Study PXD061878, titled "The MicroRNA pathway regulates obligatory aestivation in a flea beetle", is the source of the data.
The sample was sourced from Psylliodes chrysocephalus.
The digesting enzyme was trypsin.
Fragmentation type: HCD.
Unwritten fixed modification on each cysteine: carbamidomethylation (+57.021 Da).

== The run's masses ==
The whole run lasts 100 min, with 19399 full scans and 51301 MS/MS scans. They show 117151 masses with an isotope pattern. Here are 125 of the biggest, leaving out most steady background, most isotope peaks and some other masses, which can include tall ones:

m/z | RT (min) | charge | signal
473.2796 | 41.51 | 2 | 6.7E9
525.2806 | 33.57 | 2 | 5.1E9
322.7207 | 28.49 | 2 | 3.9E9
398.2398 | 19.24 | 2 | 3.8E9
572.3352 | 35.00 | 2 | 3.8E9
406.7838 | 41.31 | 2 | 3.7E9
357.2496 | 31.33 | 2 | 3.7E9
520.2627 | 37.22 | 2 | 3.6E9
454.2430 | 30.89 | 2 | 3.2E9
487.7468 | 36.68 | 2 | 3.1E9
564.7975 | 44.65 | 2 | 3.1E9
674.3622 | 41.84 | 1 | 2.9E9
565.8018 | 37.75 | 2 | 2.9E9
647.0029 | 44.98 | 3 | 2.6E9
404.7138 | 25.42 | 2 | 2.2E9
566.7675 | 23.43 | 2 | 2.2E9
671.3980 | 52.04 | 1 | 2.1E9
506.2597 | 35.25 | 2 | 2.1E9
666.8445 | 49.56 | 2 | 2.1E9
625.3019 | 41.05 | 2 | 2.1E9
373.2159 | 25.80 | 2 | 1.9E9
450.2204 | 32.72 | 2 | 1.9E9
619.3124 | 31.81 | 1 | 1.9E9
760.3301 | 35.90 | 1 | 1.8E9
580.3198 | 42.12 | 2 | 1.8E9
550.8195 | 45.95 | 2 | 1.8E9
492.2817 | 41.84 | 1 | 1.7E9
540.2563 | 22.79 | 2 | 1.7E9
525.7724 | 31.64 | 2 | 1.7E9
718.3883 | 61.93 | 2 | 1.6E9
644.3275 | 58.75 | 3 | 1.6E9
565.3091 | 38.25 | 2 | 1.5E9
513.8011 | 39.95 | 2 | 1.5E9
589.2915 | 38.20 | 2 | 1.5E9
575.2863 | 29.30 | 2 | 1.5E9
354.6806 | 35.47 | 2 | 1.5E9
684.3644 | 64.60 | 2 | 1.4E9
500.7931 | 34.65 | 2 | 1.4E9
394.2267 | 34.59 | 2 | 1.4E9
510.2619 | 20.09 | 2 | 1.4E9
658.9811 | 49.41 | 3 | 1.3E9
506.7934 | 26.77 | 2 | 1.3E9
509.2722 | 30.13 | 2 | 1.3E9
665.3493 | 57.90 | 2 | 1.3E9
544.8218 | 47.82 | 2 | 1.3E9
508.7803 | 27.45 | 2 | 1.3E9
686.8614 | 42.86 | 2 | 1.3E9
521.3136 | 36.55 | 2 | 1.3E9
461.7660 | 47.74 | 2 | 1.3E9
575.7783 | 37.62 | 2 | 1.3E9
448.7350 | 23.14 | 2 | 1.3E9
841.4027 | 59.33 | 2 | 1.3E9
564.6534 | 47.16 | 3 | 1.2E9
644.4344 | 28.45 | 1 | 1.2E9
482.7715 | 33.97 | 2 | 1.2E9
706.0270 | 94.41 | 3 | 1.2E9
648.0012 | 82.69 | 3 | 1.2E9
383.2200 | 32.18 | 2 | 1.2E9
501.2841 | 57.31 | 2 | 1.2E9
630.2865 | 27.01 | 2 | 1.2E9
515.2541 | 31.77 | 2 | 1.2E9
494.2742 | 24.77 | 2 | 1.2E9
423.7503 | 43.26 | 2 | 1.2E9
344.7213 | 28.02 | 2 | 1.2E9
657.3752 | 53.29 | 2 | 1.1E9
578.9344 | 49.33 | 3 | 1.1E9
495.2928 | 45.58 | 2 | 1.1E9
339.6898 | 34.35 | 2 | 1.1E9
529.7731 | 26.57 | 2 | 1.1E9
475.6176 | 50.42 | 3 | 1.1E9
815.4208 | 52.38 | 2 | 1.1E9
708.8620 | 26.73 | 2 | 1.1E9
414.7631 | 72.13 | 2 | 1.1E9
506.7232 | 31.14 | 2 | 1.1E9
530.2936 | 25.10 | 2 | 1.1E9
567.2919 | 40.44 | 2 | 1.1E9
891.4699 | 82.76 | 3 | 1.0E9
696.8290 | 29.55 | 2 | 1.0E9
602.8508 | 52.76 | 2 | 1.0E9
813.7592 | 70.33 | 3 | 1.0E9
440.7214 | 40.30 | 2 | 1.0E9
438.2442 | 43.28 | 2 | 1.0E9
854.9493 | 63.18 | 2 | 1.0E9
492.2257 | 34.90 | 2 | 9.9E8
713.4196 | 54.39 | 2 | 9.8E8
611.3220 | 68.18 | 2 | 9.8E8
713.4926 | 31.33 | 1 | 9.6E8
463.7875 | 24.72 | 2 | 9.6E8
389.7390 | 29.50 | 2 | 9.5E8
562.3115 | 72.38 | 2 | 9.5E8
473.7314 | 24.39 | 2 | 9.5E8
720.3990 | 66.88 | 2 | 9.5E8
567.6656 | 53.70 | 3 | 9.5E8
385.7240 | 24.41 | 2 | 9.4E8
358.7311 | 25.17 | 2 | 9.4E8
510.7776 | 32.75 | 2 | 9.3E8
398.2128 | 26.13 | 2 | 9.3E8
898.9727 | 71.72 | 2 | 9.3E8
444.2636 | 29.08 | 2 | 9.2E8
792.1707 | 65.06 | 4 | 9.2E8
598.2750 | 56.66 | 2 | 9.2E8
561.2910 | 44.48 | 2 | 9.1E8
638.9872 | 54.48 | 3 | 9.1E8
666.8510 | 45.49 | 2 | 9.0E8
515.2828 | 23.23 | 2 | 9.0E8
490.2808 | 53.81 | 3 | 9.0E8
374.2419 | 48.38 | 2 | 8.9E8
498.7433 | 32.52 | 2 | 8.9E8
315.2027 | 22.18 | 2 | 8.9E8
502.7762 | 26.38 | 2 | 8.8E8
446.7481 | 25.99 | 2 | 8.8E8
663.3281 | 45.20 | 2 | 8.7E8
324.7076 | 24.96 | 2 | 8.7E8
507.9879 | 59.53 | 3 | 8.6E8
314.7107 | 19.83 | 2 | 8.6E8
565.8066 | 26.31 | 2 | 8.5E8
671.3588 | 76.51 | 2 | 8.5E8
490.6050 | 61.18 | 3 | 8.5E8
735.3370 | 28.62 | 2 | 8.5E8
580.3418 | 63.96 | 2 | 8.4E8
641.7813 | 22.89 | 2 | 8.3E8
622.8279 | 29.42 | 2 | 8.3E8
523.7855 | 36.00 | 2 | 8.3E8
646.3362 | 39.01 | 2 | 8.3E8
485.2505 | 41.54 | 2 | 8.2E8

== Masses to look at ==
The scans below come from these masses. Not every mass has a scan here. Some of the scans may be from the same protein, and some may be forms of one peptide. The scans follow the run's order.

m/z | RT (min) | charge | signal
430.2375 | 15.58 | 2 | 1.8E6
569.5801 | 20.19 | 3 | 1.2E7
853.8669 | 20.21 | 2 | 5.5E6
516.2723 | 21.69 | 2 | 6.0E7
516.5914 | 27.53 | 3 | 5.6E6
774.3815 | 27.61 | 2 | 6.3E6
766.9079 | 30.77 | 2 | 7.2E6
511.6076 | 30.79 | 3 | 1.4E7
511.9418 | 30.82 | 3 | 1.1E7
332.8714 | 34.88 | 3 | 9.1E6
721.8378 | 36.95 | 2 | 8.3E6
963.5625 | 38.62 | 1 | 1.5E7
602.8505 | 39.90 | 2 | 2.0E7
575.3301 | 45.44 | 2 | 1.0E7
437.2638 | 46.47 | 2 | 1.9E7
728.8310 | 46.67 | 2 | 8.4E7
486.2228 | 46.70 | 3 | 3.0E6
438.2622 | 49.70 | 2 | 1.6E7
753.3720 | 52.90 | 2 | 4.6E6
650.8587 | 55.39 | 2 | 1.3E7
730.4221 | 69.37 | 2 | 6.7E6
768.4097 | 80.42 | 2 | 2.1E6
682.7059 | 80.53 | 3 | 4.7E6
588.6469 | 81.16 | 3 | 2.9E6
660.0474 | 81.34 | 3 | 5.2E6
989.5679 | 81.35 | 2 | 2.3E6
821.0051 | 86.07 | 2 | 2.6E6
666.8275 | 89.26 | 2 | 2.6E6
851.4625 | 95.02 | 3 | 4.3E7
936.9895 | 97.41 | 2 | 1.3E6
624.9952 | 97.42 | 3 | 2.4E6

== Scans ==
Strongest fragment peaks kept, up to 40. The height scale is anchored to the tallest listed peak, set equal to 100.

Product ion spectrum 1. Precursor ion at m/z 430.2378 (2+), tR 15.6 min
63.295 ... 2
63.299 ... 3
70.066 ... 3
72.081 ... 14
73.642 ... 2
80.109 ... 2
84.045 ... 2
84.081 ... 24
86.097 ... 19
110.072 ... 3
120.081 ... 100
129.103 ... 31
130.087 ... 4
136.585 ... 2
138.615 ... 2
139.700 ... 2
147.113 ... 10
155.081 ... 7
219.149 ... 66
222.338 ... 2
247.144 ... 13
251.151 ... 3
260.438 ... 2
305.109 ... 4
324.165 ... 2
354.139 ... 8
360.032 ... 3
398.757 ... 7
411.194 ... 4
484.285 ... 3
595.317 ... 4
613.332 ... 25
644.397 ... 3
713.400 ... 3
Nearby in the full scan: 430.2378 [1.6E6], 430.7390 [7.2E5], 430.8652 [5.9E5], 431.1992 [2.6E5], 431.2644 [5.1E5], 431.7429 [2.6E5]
Fragment assignments:
| m/z | ion |
|---|---|
| 147.113 | y1 |
| 484.285 | y4 |
| 613.332 | y5 |
| 247.144 | b2 |
| 129.103 | y1-H2O |
| 130.087 | y1-NH3 |
| 595.317 | y5-H2O |
| 219.149 | a2 |
| 251.151 | internal-HL |
| 354.139 | internal-ESH |
| 72.081 | imm. V |
| 84.045 | imm. E-H2O |
| 84.081 | imm. K-NH3 |
| 86.097 | imm. L/I |
| 110.072 | imm. H |
| 120.081 | imm. F |
Leading candidate: FVESHLK, leaning

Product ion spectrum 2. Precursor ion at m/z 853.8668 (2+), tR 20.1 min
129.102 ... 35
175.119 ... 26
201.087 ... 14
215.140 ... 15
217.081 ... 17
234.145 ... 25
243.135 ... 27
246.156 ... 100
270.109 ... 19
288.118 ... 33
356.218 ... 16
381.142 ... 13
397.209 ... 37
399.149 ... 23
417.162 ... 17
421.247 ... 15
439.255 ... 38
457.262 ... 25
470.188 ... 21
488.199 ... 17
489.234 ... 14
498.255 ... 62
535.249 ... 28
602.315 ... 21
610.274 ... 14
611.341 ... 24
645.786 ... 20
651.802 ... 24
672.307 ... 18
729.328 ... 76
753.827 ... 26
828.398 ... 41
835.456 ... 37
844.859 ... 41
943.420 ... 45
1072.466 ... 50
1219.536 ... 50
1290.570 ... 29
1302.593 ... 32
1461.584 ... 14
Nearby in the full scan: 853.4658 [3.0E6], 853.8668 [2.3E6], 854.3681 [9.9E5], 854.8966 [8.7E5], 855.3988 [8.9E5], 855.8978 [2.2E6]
Fragment assignments:
| m/z | ion |
|---|---|
| 175.119 | y1 |
| 246.156 | y2 |
| 535.249 | y5 |
| 672.307 | y6 |
| 729.328 | y7 |
| 828.398 | y8 |
| 943.420 | y9 |
| 1072.466 | y10 |
| 1219.536 | y11 |
| 610.274 | y11^2 |
| 1290.570 | y12 |
| 645.786 | y12^2 |
| 753.827 | y14^2 |
| 201.087 | b2 |
| 288.118 | b3 |
| 417.162 | b4 |
| 488.199 | b5 |
| 1461.584 | b14 |
| 270.109 | b3-H2O |
| 399.149 | b4-H2O |
| 470.188 | b5-H2O |
| 844.859 | precursor-H2O^2 |
| 217.081 | internal-SE |
Leading candidate: EASEAFEDVGHSSDAR, confident

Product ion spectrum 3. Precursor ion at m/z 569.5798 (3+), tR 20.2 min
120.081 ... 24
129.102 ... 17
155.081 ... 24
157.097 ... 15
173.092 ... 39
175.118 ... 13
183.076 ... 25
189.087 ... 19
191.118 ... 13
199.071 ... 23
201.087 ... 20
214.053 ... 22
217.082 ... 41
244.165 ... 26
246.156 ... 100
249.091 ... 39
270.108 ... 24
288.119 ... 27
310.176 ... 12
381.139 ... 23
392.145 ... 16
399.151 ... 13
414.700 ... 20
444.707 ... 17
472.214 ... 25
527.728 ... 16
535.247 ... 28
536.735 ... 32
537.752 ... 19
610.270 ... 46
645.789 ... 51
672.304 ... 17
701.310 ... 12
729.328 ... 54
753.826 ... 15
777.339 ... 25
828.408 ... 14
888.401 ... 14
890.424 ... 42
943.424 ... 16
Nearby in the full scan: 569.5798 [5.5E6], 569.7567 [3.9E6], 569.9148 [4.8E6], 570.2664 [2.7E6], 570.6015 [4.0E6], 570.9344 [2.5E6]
Same neutral mass as scan 2, in a different charge state and at about the same time. Recurring here: that scan's y2, y5, y6, y7, y9, y11^2, y12^2 and y14^2.
Fragment assignments:
| m/z | ion |
|---|---|
| 175.118 | y1 |
| 246.156 | y2 |
| 535.247 | y5 |
| 672.304 | y6 |
| 729.328 | y7 |
| 414.700 | y8^2 |
| 943.424 | y9 |
| 472.214 | y9^2 |
| 536.735 | y10^2 |
| 610.270 | y11^2 |
| 645.789 | y12^2 |
| 753.826 | y14^2 |
| 201.087 | b2 |
| 288.119 | b3 |
| 527.728 | y10-H2O^2 |
| 701.310 | y13-H2O^2 |
| 183.076 | b2-H2O |
| 270.108 | b3-H2O |
| 399.151 | b4-H2O |
| 173.092 | a2 |
| 129.102 | internal-VG-CO |
| 157.097 | internal-VG |
| 189.087 | internal-SE-CO |
| 199.071 | internal-SE-H2O |
| 217.082 | internal-SE |
| 392.145 | internal-FED |
| 120.081 | imm. F |
Leading candidate: EASEAFEDVGHSSDAR, confident

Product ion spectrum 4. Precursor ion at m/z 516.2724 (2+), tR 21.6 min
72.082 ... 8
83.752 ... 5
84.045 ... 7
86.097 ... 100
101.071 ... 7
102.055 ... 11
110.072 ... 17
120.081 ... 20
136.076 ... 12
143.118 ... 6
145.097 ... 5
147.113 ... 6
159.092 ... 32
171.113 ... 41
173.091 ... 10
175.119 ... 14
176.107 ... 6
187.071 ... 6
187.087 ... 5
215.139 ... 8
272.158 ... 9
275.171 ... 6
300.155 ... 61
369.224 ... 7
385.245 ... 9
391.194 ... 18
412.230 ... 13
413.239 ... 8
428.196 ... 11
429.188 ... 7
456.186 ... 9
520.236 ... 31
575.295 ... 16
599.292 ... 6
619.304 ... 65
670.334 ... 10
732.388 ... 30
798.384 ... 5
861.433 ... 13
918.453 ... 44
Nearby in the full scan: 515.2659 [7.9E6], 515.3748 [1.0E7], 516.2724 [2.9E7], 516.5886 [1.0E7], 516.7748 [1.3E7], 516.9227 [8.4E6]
Fragment assignments:
| m/z | ion |
|---|---|
| 175.119 | y1 |
| 391.194 | y3 |
| 520.236 | y4 |
| 619.304 | y5 |
| 732.388 | y6 |
| 861.433 | y7 |
| 918.453 | y8 |
| 171.113 | b2 |
| 300.155 | b3 |
| 413.239 | b4 |
| 143.118 | a2 |
| 272.158 | a3 |
| 385.245 | a4 |
| 187.071 | internal-GE |
| 72.082 | imm. V |
| 84.045 | imm. E-H2O |
| 86.097 | imm. L/I |
| 102.055 | imm. E |
Leading candidate: IGEIVESER, confident

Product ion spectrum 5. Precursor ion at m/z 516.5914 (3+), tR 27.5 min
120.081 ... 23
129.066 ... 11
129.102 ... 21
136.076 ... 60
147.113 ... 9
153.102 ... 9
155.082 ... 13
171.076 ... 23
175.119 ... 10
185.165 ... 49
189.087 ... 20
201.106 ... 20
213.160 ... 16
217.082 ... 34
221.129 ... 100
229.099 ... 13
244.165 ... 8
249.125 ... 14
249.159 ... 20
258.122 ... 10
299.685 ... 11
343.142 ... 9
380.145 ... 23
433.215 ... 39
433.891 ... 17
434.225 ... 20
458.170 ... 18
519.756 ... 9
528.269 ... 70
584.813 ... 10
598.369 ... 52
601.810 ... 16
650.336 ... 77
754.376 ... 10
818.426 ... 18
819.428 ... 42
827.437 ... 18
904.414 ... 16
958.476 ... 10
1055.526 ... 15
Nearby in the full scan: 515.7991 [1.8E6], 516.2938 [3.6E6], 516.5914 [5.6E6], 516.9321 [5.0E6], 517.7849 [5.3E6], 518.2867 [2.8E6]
Fragment assignments:
| m/z | ion |
|---|---|
| 147.113 | y1 |
| 244.165 | y2 |
| 598.369 | y5 |
| 299.685 | y5^2 |
| 827.437 | y7 |
| 958.476 | y8 |
| 1055.526 | y9 |
| 528.269 | y9^2 |
| 584.813 | y10^2 |
| 217.082 | b2 |
| 380.145 | b3 |
| 129.102 | y1-H2O |
| 519.756 | y9-NH3^2 |
| 189.087 | a2 |
| 343.142 | internal-PMN |
| 458.170 | internal-PMND |
| 136.076 | imm. Y |
Leading candidate: TDYLPMNDPTRPK, confident

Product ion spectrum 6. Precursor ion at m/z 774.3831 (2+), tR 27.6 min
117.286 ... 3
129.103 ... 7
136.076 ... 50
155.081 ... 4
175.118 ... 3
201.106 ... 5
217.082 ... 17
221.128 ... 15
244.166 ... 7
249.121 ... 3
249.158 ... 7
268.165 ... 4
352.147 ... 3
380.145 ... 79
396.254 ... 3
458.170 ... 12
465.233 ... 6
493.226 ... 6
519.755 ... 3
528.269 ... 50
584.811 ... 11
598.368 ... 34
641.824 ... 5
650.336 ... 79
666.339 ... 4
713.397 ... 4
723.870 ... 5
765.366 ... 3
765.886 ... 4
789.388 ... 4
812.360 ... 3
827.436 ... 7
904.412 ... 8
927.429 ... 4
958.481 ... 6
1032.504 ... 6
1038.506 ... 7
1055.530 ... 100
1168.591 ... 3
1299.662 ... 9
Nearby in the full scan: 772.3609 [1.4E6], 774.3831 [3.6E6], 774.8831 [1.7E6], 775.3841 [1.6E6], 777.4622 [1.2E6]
Same neutral mass as scan 5, in a different charge state and at about the same time. The peaks in common include that scan's b3, y2, y5, y7, y8, y9, y9^2 and y10^2.
Fragment assignments:
| m/z | ion |
|---|---|
| 244.166 | y2 |
| 598.368 | y5 |
| 713.397 | y6 |
| 827.436 | y7 |
| 958.481 | y8 |
| 1055.530 | y9 |
| 528.269 | y9^2 |
| 584.811 | y10^2 |
| 666.339 | y11^2 |
| 217.082 | b2 |
| 380.145 | b3 |
| 493.226 | b4 |
| 129.103 | y1-H2O |
| 1038.506 | y9-NH3 |
| 519.755 | y9-NH3^2 |
| 352.147 | a3 |
| 465.233 | a4 |
| 458.170 | internal-PMND |
| 136.076 | imm. Y |
Leading candidate: TDYLPMNDPTRPK, confident
Likely co-fragmented peptide: TFPGLKDENIGNSR/2 at m/z 774.39, with y1 175.118, b2 249.121, y7 789.388, y8 904.412, y9 1032.504, y12 1299.662

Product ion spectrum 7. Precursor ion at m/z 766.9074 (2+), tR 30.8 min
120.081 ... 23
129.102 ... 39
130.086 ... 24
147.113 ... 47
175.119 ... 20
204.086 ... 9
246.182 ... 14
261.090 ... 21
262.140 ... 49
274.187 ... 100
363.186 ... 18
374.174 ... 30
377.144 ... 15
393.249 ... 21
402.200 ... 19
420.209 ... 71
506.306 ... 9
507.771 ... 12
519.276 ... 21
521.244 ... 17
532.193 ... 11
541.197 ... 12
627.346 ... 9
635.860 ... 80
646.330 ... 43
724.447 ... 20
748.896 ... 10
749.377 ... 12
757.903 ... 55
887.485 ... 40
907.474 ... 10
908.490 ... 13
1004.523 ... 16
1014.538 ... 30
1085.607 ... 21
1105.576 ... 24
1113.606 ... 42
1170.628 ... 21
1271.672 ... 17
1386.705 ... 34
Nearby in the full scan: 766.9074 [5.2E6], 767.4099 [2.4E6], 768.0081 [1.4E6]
Fragment assignments:
| m/z | ion |
|---|---|
| 147.113 | y1 |
| 262.140 | y2 |
| 363.186 | y3 |
| 420.209 | y4 |
| 519.276 | y5 |
| 887.485 | y9 |
| 635.860 | y12^2 |
| 377.144 | b3 |
| 646.330 | b5 |
| 1014.538 | b9 |
| 507.771 | b9^2 |
| 1113.606 | b10 |
| 1170.628 | b11 |
| 1271.672 | b12 |
| 1386.705 | b13 |
| 129.102 | y1-H2O |
| 130.086 | y1-NH3 |
| 402.200 | y4-H2O |
| 1085.607 | a10 |
| 757.903 | precursor-H2O^2 |
| 120.081 | imm. F |
Leading candidate: FDNLRPGTLVGTDK, confident

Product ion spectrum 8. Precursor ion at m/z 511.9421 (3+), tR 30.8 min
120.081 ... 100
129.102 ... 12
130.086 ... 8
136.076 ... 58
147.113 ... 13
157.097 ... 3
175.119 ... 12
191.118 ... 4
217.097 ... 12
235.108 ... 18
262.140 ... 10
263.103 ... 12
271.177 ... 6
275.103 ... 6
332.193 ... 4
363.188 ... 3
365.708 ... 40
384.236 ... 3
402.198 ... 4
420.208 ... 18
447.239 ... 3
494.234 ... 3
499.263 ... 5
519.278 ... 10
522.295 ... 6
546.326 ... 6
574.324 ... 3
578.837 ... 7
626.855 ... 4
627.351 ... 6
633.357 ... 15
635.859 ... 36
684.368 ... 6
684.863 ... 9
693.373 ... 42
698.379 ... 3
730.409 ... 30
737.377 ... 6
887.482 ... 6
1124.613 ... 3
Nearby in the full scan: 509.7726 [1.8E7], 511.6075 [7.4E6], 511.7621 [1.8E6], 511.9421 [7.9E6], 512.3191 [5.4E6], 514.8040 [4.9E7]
Fragment assignments:
| m/z | ion |
|---|---|
| 147.113 | y1 |
| 262.140 | y2 |
| 363.188 | y3 |
| 420.208 | y4 |
| 519.278 | y5 |
| 887.482 | y9 |
| 522.295 | y10^2 |
| 578.837 | y11^2 |
| 635.859 | y12^2 |
| 693.373 | y13^2 |
| 263.103 | b2 |
| 129.102 | y1-H2O |
| 130.086 | y1-NH3 |
| 402.198 | y4-H2O |
| 626.855 | y12-H2O^2 |
| 627.351 | y12-NH3^2 |
| 684.368 | y13-H2O^2 |
| 684.863 | y13-NH3^2 |
| 499.263 | b9-NH3^2 |
| 235.108 | a2 |
| 157.097 | internal-VG |
| 384.236 | internal-NLR |
| 120.081 | imm. F |
Leading candidate: FDNLRPGTLVGTDK selected as M+1, confident

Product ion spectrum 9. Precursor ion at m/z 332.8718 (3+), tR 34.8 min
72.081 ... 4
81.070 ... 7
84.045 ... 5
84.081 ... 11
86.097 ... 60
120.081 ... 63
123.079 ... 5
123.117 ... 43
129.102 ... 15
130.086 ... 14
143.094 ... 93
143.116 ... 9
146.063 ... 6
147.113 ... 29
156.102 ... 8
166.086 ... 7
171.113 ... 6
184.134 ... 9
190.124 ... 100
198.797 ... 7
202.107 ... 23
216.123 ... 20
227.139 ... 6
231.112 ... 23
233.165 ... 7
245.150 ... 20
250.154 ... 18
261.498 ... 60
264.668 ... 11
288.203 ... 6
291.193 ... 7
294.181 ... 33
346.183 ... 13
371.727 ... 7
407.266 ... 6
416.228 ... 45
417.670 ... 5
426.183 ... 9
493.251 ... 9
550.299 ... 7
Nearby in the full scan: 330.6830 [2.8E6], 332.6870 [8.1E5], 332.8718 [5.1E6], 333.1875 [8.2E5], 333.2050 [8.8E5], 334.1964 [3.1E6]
Fragment assignments:
| m/z | ion |
|---|---|
| 147.113 | y1 |
| 294.181 | y2 |
| 407.266 | y3 |
| 129.102 | b2^2 |
| 130.086 | y1-NH3 |
| 84.081 | imm. K-NH3 |
| 86.097 | imm. L/I |
| 120.081 | imm. F |
Leading candidate: KKWFLFK, fairly confident

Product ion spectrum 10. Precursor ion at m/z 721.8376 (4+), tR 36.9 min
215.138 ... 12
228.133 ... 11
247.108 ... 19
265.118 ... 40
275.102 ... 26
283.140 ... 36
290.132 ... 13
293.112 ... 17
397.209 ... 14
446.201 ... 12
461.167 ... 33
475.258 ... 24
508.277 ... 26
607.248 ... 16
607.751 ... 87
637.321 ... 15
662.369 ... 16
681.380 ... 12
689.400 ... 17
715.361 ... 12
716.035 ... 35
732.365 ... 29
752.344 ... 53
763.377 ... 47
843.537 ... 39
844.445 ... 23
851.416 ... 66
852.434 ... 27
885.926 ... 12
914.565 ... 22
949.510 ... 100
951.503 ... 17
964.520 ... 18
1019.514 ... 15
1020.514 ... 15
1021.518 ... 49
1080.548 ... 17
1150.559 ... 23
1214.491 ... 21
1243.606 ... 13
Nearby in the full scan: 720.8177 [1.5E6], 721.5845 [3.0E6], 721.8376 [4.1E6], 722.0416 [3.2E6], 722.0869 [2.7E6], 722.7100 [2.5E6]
Fragment assignments:
| m/z | ion |
|---|---|
| 689.400 | y6 |
| 949.510 | y8 |
| 475.258 | y8^2 |
| 1080.548 | y9 |
| 1243.606 | y10 |
| 763.377 | y13^2 |
| 885.926 | y16^2 |
| 290.132 | a2 |
| 283.140 | internal-PGQ |
| 446.201 | internal-PGQY |
Leading candidate: WMAEHTENLSGTPGQYMPYSTTRPK selected as M+2, fairly confident

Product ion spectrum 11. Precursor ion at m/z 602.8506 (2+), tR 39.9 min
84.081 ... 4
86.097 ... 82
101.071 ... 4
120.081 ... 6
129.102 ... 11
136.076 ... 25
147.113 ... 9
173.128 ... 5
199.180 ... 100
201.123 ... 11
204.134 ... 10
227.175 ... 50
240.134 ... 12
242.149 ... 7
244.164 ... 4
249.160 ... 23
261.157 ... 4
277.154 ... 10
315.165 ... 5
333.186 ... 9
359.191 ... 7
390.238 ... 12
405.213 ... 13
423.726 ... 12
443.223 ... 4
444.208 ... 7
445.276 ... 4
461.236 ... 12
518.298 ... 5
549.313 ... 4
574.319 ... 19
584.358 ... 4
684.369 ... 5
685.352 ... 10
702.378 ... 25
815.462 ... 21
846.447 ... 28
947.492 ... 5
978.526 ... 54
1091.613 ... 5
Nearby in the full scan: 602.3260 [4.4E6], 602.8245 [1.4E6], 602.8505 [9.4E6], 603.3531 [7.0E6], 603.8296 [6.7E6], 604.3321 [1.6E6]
Fragment assignments:
| m/z | ion |
|---|---|
| 147.113 | y1 |
| 204.134 | y2 |
| 461.236 | y4 |
| 574.319 | y5 |
| 702.378 | y6 |
| 815.462 | y7 |
| 978.526 | y8 |
| 1091.613 | y9 |
| 227.175 | b2 |
| 390.238 | b3 |
| 129.102 | y1-H2O |
| 315.165 | y3-H2O |
| 443.223 | y4-H2O |
| 444.208 | y4-NH3 |
| 684.369 | y6-H2O |
| 685.352 | y6-NH3 |
| 199.180 | a2 |
| 242.149 | internal-IQ |
| 249.160 | internal-IY-CO |
| 277.154 | internal-IY |
| 405.213 | internal-YIQ |
| 518.298 | internal-IYIQ |
| 84.081 | imm. K-NH3 |
| 86.097 | imm. L/I |
| 101.071 | imm. Q |
| 136.076 | imm. Y |
Leading candidate: IIYIQIQEGK, confident

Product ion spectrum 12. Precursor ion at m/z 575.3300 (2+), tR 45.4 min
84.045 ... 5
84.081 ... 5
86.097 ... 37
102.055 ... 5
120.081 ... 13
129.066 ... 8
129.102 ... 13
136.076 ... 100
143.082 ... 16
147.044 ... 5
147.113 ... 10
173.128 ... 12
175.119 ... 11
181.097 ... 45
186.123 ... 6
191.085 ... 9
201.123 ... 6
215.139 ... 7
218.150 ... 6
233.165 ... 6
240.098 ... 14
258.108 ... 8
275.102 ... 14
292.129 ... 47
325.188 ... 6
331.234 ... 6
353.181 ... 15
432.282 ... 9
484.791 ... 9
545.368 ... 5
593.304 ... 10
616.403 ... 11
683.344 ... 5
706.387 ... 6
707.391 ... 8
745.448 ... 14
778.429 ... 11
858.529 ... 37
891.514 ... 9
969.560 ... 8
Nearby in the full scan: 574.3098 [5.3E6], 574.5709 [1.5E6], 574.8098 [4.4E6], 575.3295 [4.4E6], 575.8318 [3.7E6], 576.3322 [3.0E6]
Fragment assignments:
| m/z | ion |
|---|---|
| 147.113 | y1 |
| 218.150 | y2 |
| 331.234 | y3 |
| 432.282 | y4 |
| 545.368 | y5 |
| 616.403 | y6 |
| 745.448 | y7 |
| 858.529 | y8 |
| 292.129 | b2 |
| 129.102 | y1-H2O |
| 201.123 | y2-NH3 |
| 969.560 | y9-NH3 |
| 484.791 | y9-H2O^2 |
| 275.102 | b2-NH3 |
| 215.139 | internal-LT |
| 84.045 | imm. E-H2O |
| 84.081 | imm. K-NH3 |
| 86.097 | imm. L/I |
| 102.055 | imm. E |
| 136.076 | imm. Y |
Leading candidate: YQLEALTLAK, confident

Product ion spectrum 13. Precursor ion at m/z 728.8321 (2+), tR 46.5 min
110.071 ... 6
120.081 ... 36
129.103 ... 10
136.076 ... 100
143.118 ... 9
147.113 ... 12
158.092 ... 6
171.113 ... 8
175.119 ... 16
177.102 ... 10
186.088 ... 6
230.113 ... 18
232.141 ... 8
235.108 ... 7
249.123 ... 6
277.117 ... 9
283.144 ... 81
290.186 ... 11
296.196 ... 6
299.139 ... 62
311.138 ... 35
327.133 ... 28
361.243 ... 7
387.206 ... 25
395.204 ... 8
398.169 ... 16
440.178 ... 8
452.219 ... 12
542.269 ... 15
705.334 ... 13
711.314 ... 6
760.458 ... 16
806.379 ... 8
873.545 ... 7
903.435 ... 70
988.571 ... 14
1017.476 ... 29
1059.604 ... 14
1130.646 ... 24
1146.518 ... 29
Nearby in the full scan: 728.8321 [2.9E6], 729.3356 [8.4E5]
Fragment assignments:
| m/z | ion |
|---|---|
| 175.119 | y1 |
| 232.141 | y2 |
| 395.204 | y3 |
| 542.269 | y4 |
| 705.334 | y5 |
| 806.379 | y6 |
| 903.435 | y7 |
| 452.219 | y7^2 |
| 1017.476 | y8 |
| 1146.518 | y9 |
| 311.138 | b2 |
| 440.178 | b3 |
| 158.092 | y1-NH3 |
| 283.144 | a2 |
| 249.123 | internal-FE-CO |
| 277.117 | internal-FE |
| 120.081 | imm. F |
| 136.076 | imm. Y |
Leading candidate: YFENPTYFYGR, confident

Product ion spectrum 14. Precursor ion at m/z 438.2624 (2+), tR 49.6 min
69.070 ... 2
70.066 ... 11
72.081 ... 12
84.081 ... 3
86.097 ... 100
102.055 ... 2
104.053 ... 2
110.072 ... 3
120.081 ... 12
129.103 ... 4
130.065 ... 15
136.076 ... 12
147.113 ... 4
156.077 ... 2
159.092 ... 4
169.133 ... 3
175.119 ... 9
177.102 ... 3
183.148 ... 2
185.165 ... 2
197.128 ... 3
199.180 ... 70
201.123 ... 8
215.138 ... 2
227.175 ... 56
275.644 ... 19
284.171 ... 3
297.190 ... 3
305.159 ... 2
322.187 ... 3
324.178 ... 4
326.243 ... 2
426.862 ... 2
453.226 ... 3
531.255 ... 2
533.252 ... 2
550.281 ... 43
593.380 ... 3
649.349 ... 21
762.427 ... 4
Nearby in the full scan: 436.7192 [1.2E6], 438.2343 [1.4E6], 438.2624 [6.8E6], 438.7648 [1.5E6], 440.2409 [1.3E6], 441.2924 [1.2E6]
Fragment assignments:
| m/z | ion |
|---|---|
| 175.119 | y1 |
| 322.187 | y2 |
| 453.226 | y3 |
| 550.281 | y4 |
| 275.644 | y4^2 |
| 649.349 | y5 |
| 762.427 | y6 |
| 227.175 | b2 |
| 326.243 | b3 |
| 305.159 | y2-NH3 |
| 533.252 | y4-NH3 |
| 199.180 | a2 |
| 169.133 | internal-VP-CO |
| 197.128 | internal-VP |
| 70.066 | imm. P |
| 72.081 | imm. V |
| 86.097 | imm. L/I |
| 104.053 | imm. M |
| 120.081 | imm. F |
Leading candidate: IIVPMFR, confident

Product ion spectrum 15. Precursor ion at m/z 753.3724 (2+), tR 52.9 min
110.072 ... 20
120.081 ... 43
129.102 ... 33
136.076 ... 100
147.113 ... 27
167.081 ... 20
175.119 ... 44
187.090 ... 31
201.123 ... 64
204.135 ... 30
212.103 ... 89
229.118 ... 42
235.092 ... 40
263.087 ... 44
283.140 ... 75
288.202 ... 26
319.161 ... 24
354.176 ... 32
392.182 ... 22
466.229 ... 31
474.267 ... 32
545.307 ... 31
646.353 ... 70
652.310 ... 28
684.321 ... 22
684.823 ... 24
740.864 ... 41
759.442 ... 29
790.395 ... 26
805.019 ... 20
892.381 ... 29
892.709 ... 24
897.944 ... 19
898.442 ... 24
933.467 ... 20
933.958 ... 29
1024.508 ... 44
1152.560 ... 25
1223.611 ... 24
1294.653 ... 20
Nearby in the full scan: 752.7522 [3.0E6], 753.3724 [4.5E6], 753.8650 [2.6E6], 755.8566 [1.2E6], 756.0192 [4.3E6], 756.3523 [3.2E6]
Fragment assignments:
| m/z | ion |
|---|---|
| 147.113 | y1 |
| 204.135 | y2 |
| 319.161 | y3 |
| 466.229 | y4 |
| 652.310 | y5 |
| 1024.508 | y9 |
| 1152.560 | y10 |
| 1223.611 | y11 |
| 1294.653 | y12 |
| 212.103 | b2 |
| 283.140 | b3 |
| 354.176 | b4 |
| 129.102 | y1-H2O |
| 120.081 | imm. F |
Leading candidate: PNAAQSAITWFDGK, confident

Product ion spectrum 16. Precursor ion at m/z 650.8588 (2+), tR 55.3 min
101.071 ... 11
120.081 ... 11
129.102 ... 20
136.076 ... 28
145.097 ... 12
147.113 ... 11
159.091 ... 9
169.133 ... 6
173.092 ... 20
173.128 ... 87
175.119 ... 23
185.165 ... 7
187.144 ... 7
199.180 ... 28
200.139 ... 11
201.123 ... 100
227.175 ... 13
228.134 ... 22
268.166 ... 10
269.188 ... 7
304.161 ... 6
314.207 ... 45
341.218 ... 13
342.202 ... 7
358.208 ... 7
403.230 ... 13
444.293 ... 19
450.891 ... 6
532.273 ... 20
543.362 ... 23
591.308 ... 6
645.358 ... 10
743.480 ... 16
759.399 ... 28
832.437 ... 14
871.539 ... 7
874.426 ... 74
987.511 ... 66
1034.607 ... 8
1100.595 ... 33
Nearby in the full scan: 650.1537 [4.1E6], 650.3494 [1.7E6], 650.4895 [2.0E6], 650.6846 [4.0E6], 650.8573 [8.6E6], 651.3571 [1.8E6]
Fragment assignments:
| m/z | ion |
|---|---|
| 175.119 | y1 |
| 304.161 | y2 |
| 403.230 | y3 |
| 532.273 | y4 |
| 645.358 | y5 |
| 759.399 | y6 |
| 874.426 | y7 |
| 987.511 | y8 |
| 1100.595 | y9 |
| 201.123 | b2 |
| 314.207 | b3 |
| 173.128 | a2 |
| 199.180 | internal-LL-CO |
| 200.139 | internal-NL-CO |
| 227.175 | internal-LL |
| 228.134 | internal-NL |
| 342.202 | internal-LLD |
Leading candidate: SLLLDNLEVER, confident
Likely co-fragmented peptide: ATLGEADKEYQSIVGLVR/3 at m/z 650.35, with b2 173.092, y4 444.293, y5 543.362, y7 743.480, y8 871.539

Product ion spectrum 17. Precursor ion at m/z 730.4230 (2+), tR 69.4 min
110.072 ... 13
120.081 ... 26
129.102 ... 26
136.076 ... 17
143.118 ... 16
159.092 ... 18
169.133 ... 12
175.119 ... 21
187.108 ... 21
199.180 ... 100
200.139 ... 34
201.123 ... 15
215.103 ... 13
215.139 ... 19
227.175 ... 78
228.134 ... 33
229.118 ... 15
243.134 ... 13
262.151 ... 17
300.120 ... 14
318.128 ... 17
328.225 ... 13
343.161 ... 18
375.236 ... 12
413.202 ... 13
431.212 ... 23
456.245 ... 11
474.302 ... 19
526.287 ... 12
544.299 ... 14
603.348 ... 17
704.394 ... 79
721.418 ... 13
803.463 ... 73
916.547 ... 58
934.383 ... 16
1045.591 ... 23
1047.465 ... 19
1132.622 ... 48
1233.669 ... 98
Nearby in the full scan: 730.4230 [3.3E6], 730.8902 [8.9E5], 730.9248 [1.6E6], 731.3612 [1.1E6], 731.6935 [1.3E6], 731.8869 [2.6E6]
Fragment assignments:
| m/z | ion |
|---|---|
| 175.119 | y1 |
| 262.151 | y2 |
| 375.236 | y3 |
| 474.302 | y4 |
| 603.348 | y5 |
| 704.394 | y6 |
| 803.463 | y7 |
| 916.547 | y8 |
| 1045.591 | y9 |
| 1132.622 | y10 |
| 1233.669 | y11 |
| 227.175 | b2 |
| 328.225 | b3 |
| 544.299 | b5 |
| 526.287 | b5-H2O |
| 199.180 | a2 |
| 721.418 | precursor-H2O^2 |
| 201.123 | internal-VT |
| 215.139 | internal-LT |
| 229.118 | internal-EV |
| 243.134 | internal-EL |
| 300.120 | internal-TSE-H2O |
| 318.128 | internal-TSE |
| 431.212 | internal-LTSE |
Leading candidate: ILTSELVTEVLSR, confident

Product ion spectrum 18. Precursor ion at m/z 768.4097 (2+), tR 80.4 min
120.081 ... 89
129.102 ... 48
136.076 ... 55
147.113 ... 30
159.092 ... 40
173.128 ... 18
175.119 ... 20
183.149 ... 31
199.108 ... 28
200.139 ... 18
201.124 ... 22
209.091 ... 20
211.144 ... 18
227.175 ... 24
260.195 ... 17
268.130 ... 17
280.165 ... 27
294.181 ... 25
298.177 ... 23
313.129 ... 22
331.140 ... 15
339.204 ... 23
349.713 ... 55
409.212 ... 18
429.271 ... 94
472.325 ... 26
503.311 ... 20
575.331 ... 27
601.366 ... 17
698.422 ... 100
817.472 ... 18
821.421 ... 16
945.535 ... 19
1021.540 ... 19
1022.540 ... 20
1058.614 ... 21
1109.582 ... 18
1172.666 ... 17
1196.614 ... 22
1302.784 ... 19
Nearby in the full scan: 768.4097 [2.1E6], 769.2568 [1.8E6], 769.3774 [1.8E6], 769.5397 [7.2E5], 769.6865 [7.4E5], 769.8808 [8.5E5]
Fragment assignments:
| m/z | ion |
|---|---|
| 147.113 | y1 |
| 260.195 | y2 |
| 817.472 | y7 |
| 945.535 | y8 |
| 1058.614 | y9 |
| 331.140 | b3 |
| 129.102 | y1-H2O |
| 313.129 | b3-H2O |
| 120.081 | imm. F |
| 159.092 | imm. W |
Leading candidate: GSWFIQSLVEELK, fairly confident

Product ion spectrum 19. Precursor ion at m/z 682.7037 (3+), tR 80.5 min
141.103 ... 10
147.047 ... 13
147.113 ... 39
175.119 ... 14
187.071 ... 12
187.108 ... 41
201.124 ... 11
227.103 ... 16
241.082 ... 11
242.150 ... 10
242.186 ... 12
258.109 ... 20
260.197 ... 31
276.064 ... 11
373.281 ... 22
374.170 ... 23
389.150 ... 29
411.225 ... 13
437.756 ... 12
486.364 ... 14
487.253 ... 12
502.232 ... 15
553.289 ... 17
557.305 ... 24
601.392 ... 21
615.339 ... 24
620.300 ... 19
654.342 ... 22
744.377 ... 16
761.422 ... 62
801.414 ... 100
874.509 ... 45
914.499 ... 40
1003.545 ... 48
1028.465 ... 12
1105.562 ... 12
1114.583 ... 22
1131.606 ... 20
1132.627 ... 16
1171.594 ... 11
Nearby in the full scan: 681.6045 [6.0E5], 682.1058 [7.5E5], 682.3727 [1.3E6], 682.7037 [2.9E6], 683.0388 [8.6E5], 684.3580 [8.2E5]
Fragment assignments:
| m/z | ion |
|---|---|
| 147.113 | y1 |
| 260.197 | y2 |
| 373.281 | y3 |
| 486.364 | y4 |
| 601.392 | y5 |
| 761.422 | y6 |
| 874.509 | y7 |
| 437.756 | y7^2 |
| 1003.545 | y8 |
| 1131.606 | y9 |
| 187.071 | b2 |
| 654.342 | b6 |
| 801.414 | b7 |
| 914.499 | b8 |
| 1171.594 | b10 |
| 242.186 | y2-H2O |
| 1114.583 | y9-NH3 |
| 557.305 | y9-H2O^2 |
| 411.225 | b4-NH3 |
| 227.103 | internal-PE |
| 242.150 | internal-IQ |
| 258.109 | internal-QE |
| 276.064 | internal-CD |
| 374.170 | internal-PEF |
| 389.150 | internal-LCD |
| 487.253 | internal-PEFI |
| 502.232 | internal-LCDI |
Leading candidate: ADLKPEFIQELCDIILK selected as M+1, confident

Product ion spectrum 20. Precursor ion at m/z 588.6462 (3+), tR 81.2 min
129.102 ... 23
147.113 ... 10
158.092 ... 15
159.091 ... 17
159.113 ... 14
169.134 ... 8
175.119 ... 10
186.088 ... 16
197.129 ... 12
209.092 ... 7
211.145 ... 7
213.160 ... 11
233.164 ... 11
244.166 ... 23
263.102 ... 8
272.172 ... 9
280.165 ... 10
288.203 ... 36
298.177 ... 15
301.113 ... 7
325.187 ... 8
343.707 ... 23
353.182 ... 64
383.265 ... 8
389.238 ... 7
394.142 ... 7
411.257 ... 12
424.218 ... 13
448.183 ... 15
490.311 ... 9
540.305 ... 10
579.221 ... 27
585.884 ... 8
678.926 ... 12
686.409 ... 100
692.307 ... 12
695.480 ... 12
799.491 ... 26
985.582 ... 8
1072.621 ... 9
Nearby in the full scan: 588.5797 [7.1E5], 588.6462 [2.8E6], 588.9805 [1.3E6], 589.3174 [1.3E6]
Fragment assignments:
| m/z | ion |
|---|---|
| 147.113 | y1 |
| 389.238 | y3 |
| 686.409 | y6 |
| 343.707 | y6^2 |
| 799.491 | y7 |
| 985.582 | y9 |
| 1072.621 | y10 |
| 186.088 | b2 |
| 301.113 | b3 |
| 448.183 | b4 |
| 579.221 | b5 |
| 692.307 | b6 |
| 129.102 | y1-H2O |
| 158.092 | a2 |
| 211.145 | internal-LP |
| 213.160 | internal-VL |
| 263.102 | internal-DF |
| 280.165 | internal-LPS-H2O |
| 298.177 | internal-LPS |
| 394.142 | internal-DFM |
| 411.257 | internal-LPSL |
| 540.305 | internal-PSLLE |
Leading candidate: NADFMISSVLPSLLEK, confident

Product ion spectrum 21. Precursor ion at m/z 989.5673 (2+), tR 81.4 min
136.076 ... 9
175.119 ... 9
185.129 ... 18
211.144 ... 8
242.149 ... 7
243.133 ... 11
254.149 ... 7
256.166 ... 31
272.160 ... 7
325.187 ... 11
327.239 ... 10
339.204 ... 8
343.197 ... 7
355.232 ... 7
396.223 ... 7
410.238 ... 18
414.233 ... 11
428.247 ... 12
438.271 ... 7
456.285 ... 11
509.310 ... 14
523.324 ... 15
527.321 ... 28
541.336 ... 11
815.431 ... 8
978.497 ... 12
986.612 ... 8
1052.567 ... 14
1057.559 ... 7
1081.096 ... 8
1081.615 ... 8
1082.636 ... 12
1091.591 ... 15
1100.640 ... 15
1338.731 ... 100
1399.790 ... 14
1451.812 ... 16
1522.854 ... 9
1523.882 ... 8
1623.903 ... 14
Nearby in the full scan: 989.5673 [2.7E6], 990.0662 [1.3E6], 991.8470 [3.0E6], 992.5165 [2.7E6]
Fragment assignments:
| m/z | ion |
|---|---|
| 1057.559 | y8 |
| 1338.731 | y11 |
| 1451.812 | y12 |
| 1522.854 | y13 |
| 1623.903 | y14 |
| 185.129 | b2 |
| 256.166 | b3 |
| 355.232 | b4 |
| 456.285 | b5 |
| 527.321 | b6 |
| 438.271 | b5-H2O |
| 509.310 | b6-H2O |
| 327.239 | a4 |
| 211.144 | internal-LP |
| 242.149 | internal-LQ |
| 254.149 | internal-AVT-H2O |
| 272.160 | internal-AVT |
| 343.197 | internal-AAVT |
| 523.324 | internal-PALLQ |
| 136.076 | imm. Y |
Leading candidate: LAAVTALPALLQEYYLTK, fairly confident

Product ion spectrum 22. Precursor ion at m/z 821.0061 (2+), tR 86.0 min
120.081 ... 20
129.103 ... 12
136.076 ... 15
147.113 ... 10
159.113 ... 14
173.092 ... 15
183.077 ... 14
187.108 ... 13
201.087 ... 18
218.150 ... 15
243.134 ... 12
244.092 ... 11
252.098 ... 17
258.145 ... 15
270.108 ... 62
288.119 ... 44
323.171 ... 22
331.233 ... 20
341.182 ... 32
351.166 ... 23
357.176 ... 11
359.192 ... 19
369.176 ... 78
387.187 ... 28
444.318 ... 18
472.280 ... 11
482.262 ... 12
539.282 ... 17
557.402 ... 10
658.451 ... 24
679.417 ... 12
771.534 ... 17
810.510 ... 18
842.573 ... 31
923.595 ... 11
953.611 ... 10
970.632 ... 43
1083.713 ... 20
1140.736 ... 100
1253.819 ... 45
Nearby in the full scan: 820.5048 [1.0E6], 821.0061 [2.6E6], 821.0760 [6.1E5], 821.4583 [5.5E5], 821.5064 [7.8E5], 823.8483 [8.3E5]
Fragment assignments:
| m/z | ion |
|---|---|
| 147.113 | y1 |
| 218.150 | y2 |
| 331.233 | y3 |
| 444.318 | y4 |
| 557.402 | y5 |
| 658.451 | y6 |
| 771.534 | y7 |
| 842.573 | y8 |
| 970.632 | y9 |
| 1083.713 | y10 |
| 1140.736 | y11 |
| 1253.819 | y12 |
| 201.087 | b2 |
| 288.119 | b3 |
| 387.187 | b4 |
| 129.103 | y1-H2O |
| 953.611 | y9-NH3 |
| 183.077 | b2-H2O |
| 270.108 | b3-H2O |
| 369.176 | b4-H2O |
| 482.262 | b5-H2O |
| 539.282 | b6-H2O |
| 173.092 | a2 |
| 359.192 | a4 |
| 159.113 | internal-SV-CO |
| 187.108 | internal-SV |
| 258.145 | internal-ASV |
Leading candidate: EASVLGLQAITLLLAK selected as M+1, confident

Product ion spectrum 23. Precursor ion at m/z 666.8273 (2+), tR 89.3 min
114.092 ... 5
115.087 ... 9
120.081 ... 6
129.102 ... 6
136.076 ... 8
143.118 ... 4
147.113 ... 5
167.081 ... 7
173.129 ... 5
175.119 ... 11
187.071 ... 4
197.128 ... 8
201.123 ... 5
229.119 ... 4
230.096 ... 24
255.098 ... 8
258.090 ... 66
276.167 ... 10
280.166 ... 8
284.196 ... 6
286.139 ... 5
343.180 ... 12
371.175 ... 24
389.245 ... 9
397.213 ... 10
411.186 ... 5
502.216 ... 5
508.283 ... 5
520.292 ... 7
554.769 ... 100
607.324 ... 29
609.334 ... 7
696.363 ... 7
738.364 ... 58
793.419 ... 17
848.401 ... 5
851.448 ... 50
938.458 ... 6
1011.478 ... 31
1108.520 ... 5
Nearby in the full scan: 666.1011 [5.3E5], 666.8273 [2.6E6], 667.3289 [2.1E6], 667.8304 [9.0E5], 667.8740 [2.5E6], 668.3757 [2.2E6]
Fragment assignments:
| m/z | ion |
|---|---|
| 175.119 | y1 |
| 276.167 | y2 |
| 520.292 | y4 |
| 607.324 | y5 |
| 738.364 | y6 |
| 851.448 | y7 |
| 1011.478 | y8 |
| 554.769 | y9^2 |
| 197.128 | a2 |
| 230.096 | internal-PC-CO |
| 258.090 | internal-PC |
| 371.175 | internal-IPC |
| 502.216 | internal-PCIM |
Leading candidate: [Gln->pyro-Glu]-QIPCIMSMLTR, confident

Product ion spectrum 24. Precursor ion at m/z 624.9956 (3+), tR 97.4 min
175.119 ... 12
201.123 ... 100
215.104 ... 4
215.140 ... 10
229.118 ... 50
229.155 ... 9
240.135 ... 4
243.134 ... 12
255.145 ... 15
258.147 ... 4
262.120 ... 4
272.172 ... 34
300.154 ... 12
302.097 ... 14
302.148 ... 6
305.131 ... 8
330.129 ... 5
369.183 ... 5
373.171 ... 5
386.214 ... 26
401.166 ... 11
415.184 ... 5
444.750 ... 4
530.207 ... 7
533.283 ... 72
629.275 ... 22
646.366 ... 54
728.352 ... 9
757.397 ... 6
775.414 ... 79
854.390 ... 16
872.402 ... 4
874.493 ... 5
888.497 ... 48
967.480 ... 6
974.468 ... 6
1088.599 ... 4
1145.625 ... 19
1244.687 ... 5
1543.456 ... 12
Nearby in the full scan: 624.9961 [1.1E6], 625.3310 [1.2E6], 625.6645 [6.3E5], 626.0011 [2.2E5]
Fragment assignments:
| m/z | ion |
|---|---|
| 175.119 | y1 |
| 272.172 | y2 |
| 386.214 | y3 |
| 533.283 | y4 |
| 646.366 | y5 |
| 775.414 | y6 |
| 888.497 | y7 |
| 444.750 | y7^2 |
| 1088.599 | y9 |
| 1145.625 | y10 |
| 1244.687 | y11 |
| 229.118 | b2 |
| 300.154 | b3 |
| 415.184 | b4 |
| 530.207 | b5 |
| 629.275 | b6 |
| 728.352 | b7 |
| 872.402 | b9 |
| 255.145 | y2-NH3 |
| 369.183 | y3-NH3 |
| 757.397 | y6-H2O |
| 854.390 | b9-H2O |
| 967.480 | b10-H2O |
| 201.123 | a2 |
| 215.104 | internal-DV |
| 215.140 | internal-LE-CO |
| 243.134 | internal-LE |
| 262.120 | internal-FN |
| 302.097 | internal-ADD |
| 330.129 | internal-DDV |
| 401.166 | internal-ADDV |
Leading candidate: DLADDVVGSILELFNPR, confident

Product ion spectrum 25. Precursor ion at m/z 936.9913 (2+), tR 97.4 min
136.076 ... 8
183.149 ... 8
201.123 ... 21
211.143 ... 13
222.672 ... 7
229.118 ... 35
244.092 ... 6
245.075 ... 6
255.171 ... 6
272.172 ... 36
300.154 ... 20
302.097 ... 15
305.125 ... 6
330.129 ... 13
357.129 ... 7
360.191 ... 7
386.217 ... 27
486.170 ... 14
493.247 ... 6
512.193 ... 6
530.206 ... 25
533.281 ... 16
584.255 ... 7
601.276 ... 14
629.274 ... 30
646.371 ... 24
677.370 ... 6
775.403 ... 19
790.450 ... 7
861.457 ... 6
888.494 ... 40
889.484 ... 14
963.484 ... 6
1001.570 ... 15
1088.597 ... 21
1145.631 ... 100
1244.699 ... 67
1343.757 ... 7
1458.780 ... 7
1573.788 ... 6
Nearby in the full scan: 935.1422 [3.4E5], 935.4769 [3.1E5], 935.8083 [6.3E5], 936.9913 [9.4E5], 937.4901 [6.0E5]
Same neutral mass as scan 24, at another charge and at about the same time. Recurring here: that scan's y3, y4, y5, y6, y7, y9, y10 and y11.
Fragment assignments:
| m/z | ion |
|---|---|
| 272.172 | y2 |
| 386.217 | y3 |
| 533.281 | y4 |
| 646.371 | y5 |
| 775.403 | y6 |
| 888.494 | y7 |
| 1001.570 | y8 |
| 1088.597 | y9 |
| 1145.631 | y10 |
| 1244.699 | y11 |
| 1343.757 | y12 |
| 1458.780 | y13 |
| 229.118 | b2 |
| 300.154 | b3 |
| 530.206 | b5 |
| 629.274 | b6 |
| 512.193 | b5-H2O |
| 201.123 | a2 |
| 302.097 | internal-ADD |
| 330.129 | internal-DDV |
Leading candidate: DLADDVVGSILELFNPR, confident

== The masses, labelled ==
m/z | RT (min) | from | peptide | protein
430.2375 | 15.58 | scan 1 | FVESHLK (uncertain) | Uncharacterized protein (A0A9P0GAM3), if the peptide is right
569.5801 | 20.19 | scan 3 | EASEAFEDVGHSSDAR | Cytochrome b5 (A0A9P0D181)
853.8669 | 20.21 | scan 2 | EASEAFEDVGHSSDAR | Cytochrome b5 (A0A9P0D181)
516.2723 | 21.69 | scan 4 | IGEIVESER | Cytochrome b5 (A0A9P0D181)
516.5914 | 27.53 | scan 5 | TDYLPMNDPTRPK | NADH dehydrogenase [ubiquinone] 1 alpha subcomplex subunit 12 (A0A9P0D4X7)
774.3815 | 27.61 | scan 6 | TDYLPMNDPTRPK | NADH dehydrogenase [ubiquinone] 1 alpha subcomplex subunit 12 (A0A9P0D4X7)
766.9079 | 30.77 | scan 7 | FDNLRPGTLVGTDK | NADH dehydrogenase [ubiquinone] 1 alpha subcomplex subunit 12 (A0A9P0D4X7)
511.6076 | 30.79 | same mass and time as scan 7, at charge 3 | FDNLRPGTLVGTDK | NADH dehydrogenase [ubiquinone] 1 alpha subcomplex subunit 12 (A0A9P0D4X7)
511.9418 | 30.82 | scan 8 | FDNLRPGTLVGTDK selected as M+1 | NADH dehydrogenase [ubiquinone] 1 alpha subcomplex subunit 12 (A0A9P0D4X7)
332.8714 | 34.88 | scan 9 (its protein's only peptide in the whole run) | KKWFLFK | Protoheme IX farnesyltransferase, mitochondrial (A0A9P0GIC0) (rests on one peptide)
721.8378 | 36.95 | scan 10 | WMAEHTENLSGTPGQYMPYSTTRPK selected as M+2 | NADH dehydrogenase [ubiquinone] 1 alpha subcomplex subunit 12 (A0A9P0D4X7)
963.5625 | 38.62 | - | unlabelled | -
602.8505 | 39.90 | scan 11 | IIYIQIQEGK | Uncharacterized protein (A0A9P0GAM3)
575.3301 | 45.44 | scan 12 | YQLEALTLAK | Uncharacterized protein (A0A9P0GAM3)
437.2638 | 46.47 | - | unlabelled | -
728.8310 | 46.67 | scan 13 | YFENPTYFYGR | NADH dehydrogenase [ubiquinone] 1 alpha subcomplex subunit 12 (A0A9P0D4X7)
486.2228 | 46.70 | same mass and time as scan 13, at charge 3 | YFENPTYFYGR | NADH dehydrogenase [ubiquinone] 1 alpha subcomplex subunit 12 (A0A9P0D4X7)
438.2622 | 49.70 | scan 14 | IIVPMFR | Tubulin-specific chaperone D (A0A9P0CS42)
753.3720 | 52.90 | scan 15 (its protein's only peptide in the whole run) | PNAAQSAITWFDGK | RNA-binding protein cabeza (A0A9P0CGZ2) (rests on one peptide)
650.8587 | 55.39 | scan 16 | SLLLDNLEVER | Uncharacterized protein (A0A9P0GAM3)
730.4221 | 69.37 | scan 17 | ILTSELVTEVLSR | Tubulin-specific chaperone D (A0A9P0CS42)
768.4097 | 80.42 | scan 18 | GSWFIQSLVEELK | Caspase-1 (A0A9P0G9E9)
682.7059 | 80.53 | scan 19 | ADLKPEFIQELCDIILK selected as M+1 | Tubulin-specific chaperone D (A0A9P0CS42)
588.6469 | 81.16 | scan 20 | NADFMISSVLPSLLEK | Tubulin-specific chaperone D (A0A9P0CS42)
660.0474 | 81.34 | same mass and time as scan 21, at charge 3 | LAAVTALPALLQEYYLTK | Tubulin-specific chaperone D (A0A9P0CS42)
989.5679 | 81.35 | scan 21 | LAAVTALPALLQEYYLTK | Tubulin-specific chaperone D (A0A9P0CS42)
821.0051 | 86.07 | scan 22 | EASVLGLQAITLLLAK selected as M+1 | Tubulin-specific chaperone D (A0A9P0CS42)
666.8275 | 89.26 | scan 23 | [Gln->pyro-Glu]-QIPCIMSMLTR | Caspase-1 (A0A9P0G9E9)
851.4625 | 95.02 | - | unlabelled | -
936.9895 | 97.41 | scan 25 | DLADDVVGSILELFNPR | Tubulin-specific chaperone D (A0A9P0CS42)
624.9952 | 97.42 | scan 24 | DLADDVVGSILELFNPR | Tubulin-specific chaperone D (A0A9P0CS42)

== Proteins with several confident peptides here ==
- Scans 2, 3 and 4: 2 peptides of Cytochrome b5 (PSYICH_LOCUS10406, A0A9P0D181). These scans cover residues 51-66 and 74-82 of its 128 residues.
- Scans 5, 6, 7, 8, 10 and 13: 4 peptides of NADH dehydrogenase [ubiquinone] 1 alpha subcomplex subunit 12 (PSYICH_LOCUS12754, A0A9P0D4X7). These scans cover residues 34-47, 52-62, 93-105 and 108-132 of its 142 residues.
- Scans 11, 12 and 16: 3 peptides of Uncharacterized protein (PSYICH_LOCUS9051, A0A9P0GAM3). These scans cover residues 111-120, 418-427 and 469-479 of its 637 residues. Scan 1 may belong here too.
- Scans 14, 17, 19, 20, 21, 22, 24 and 25: 7 peptides of Tubulin-specific chaperone D (PSYICH_LOCUS5068, A0A9P0CS42). These scans cover residues 387-403, 587-602, 708-725, 847-862, 867-879, 984-1000 and 1011-1017 of its 1164 residues.
- Scans 18 and 23: 2 peptides of Caspase-1 (PSYICH_LOCUS2600, A0A9P0G9E9). These scans cover residues 246-258 and 296-306 of its 317 residues.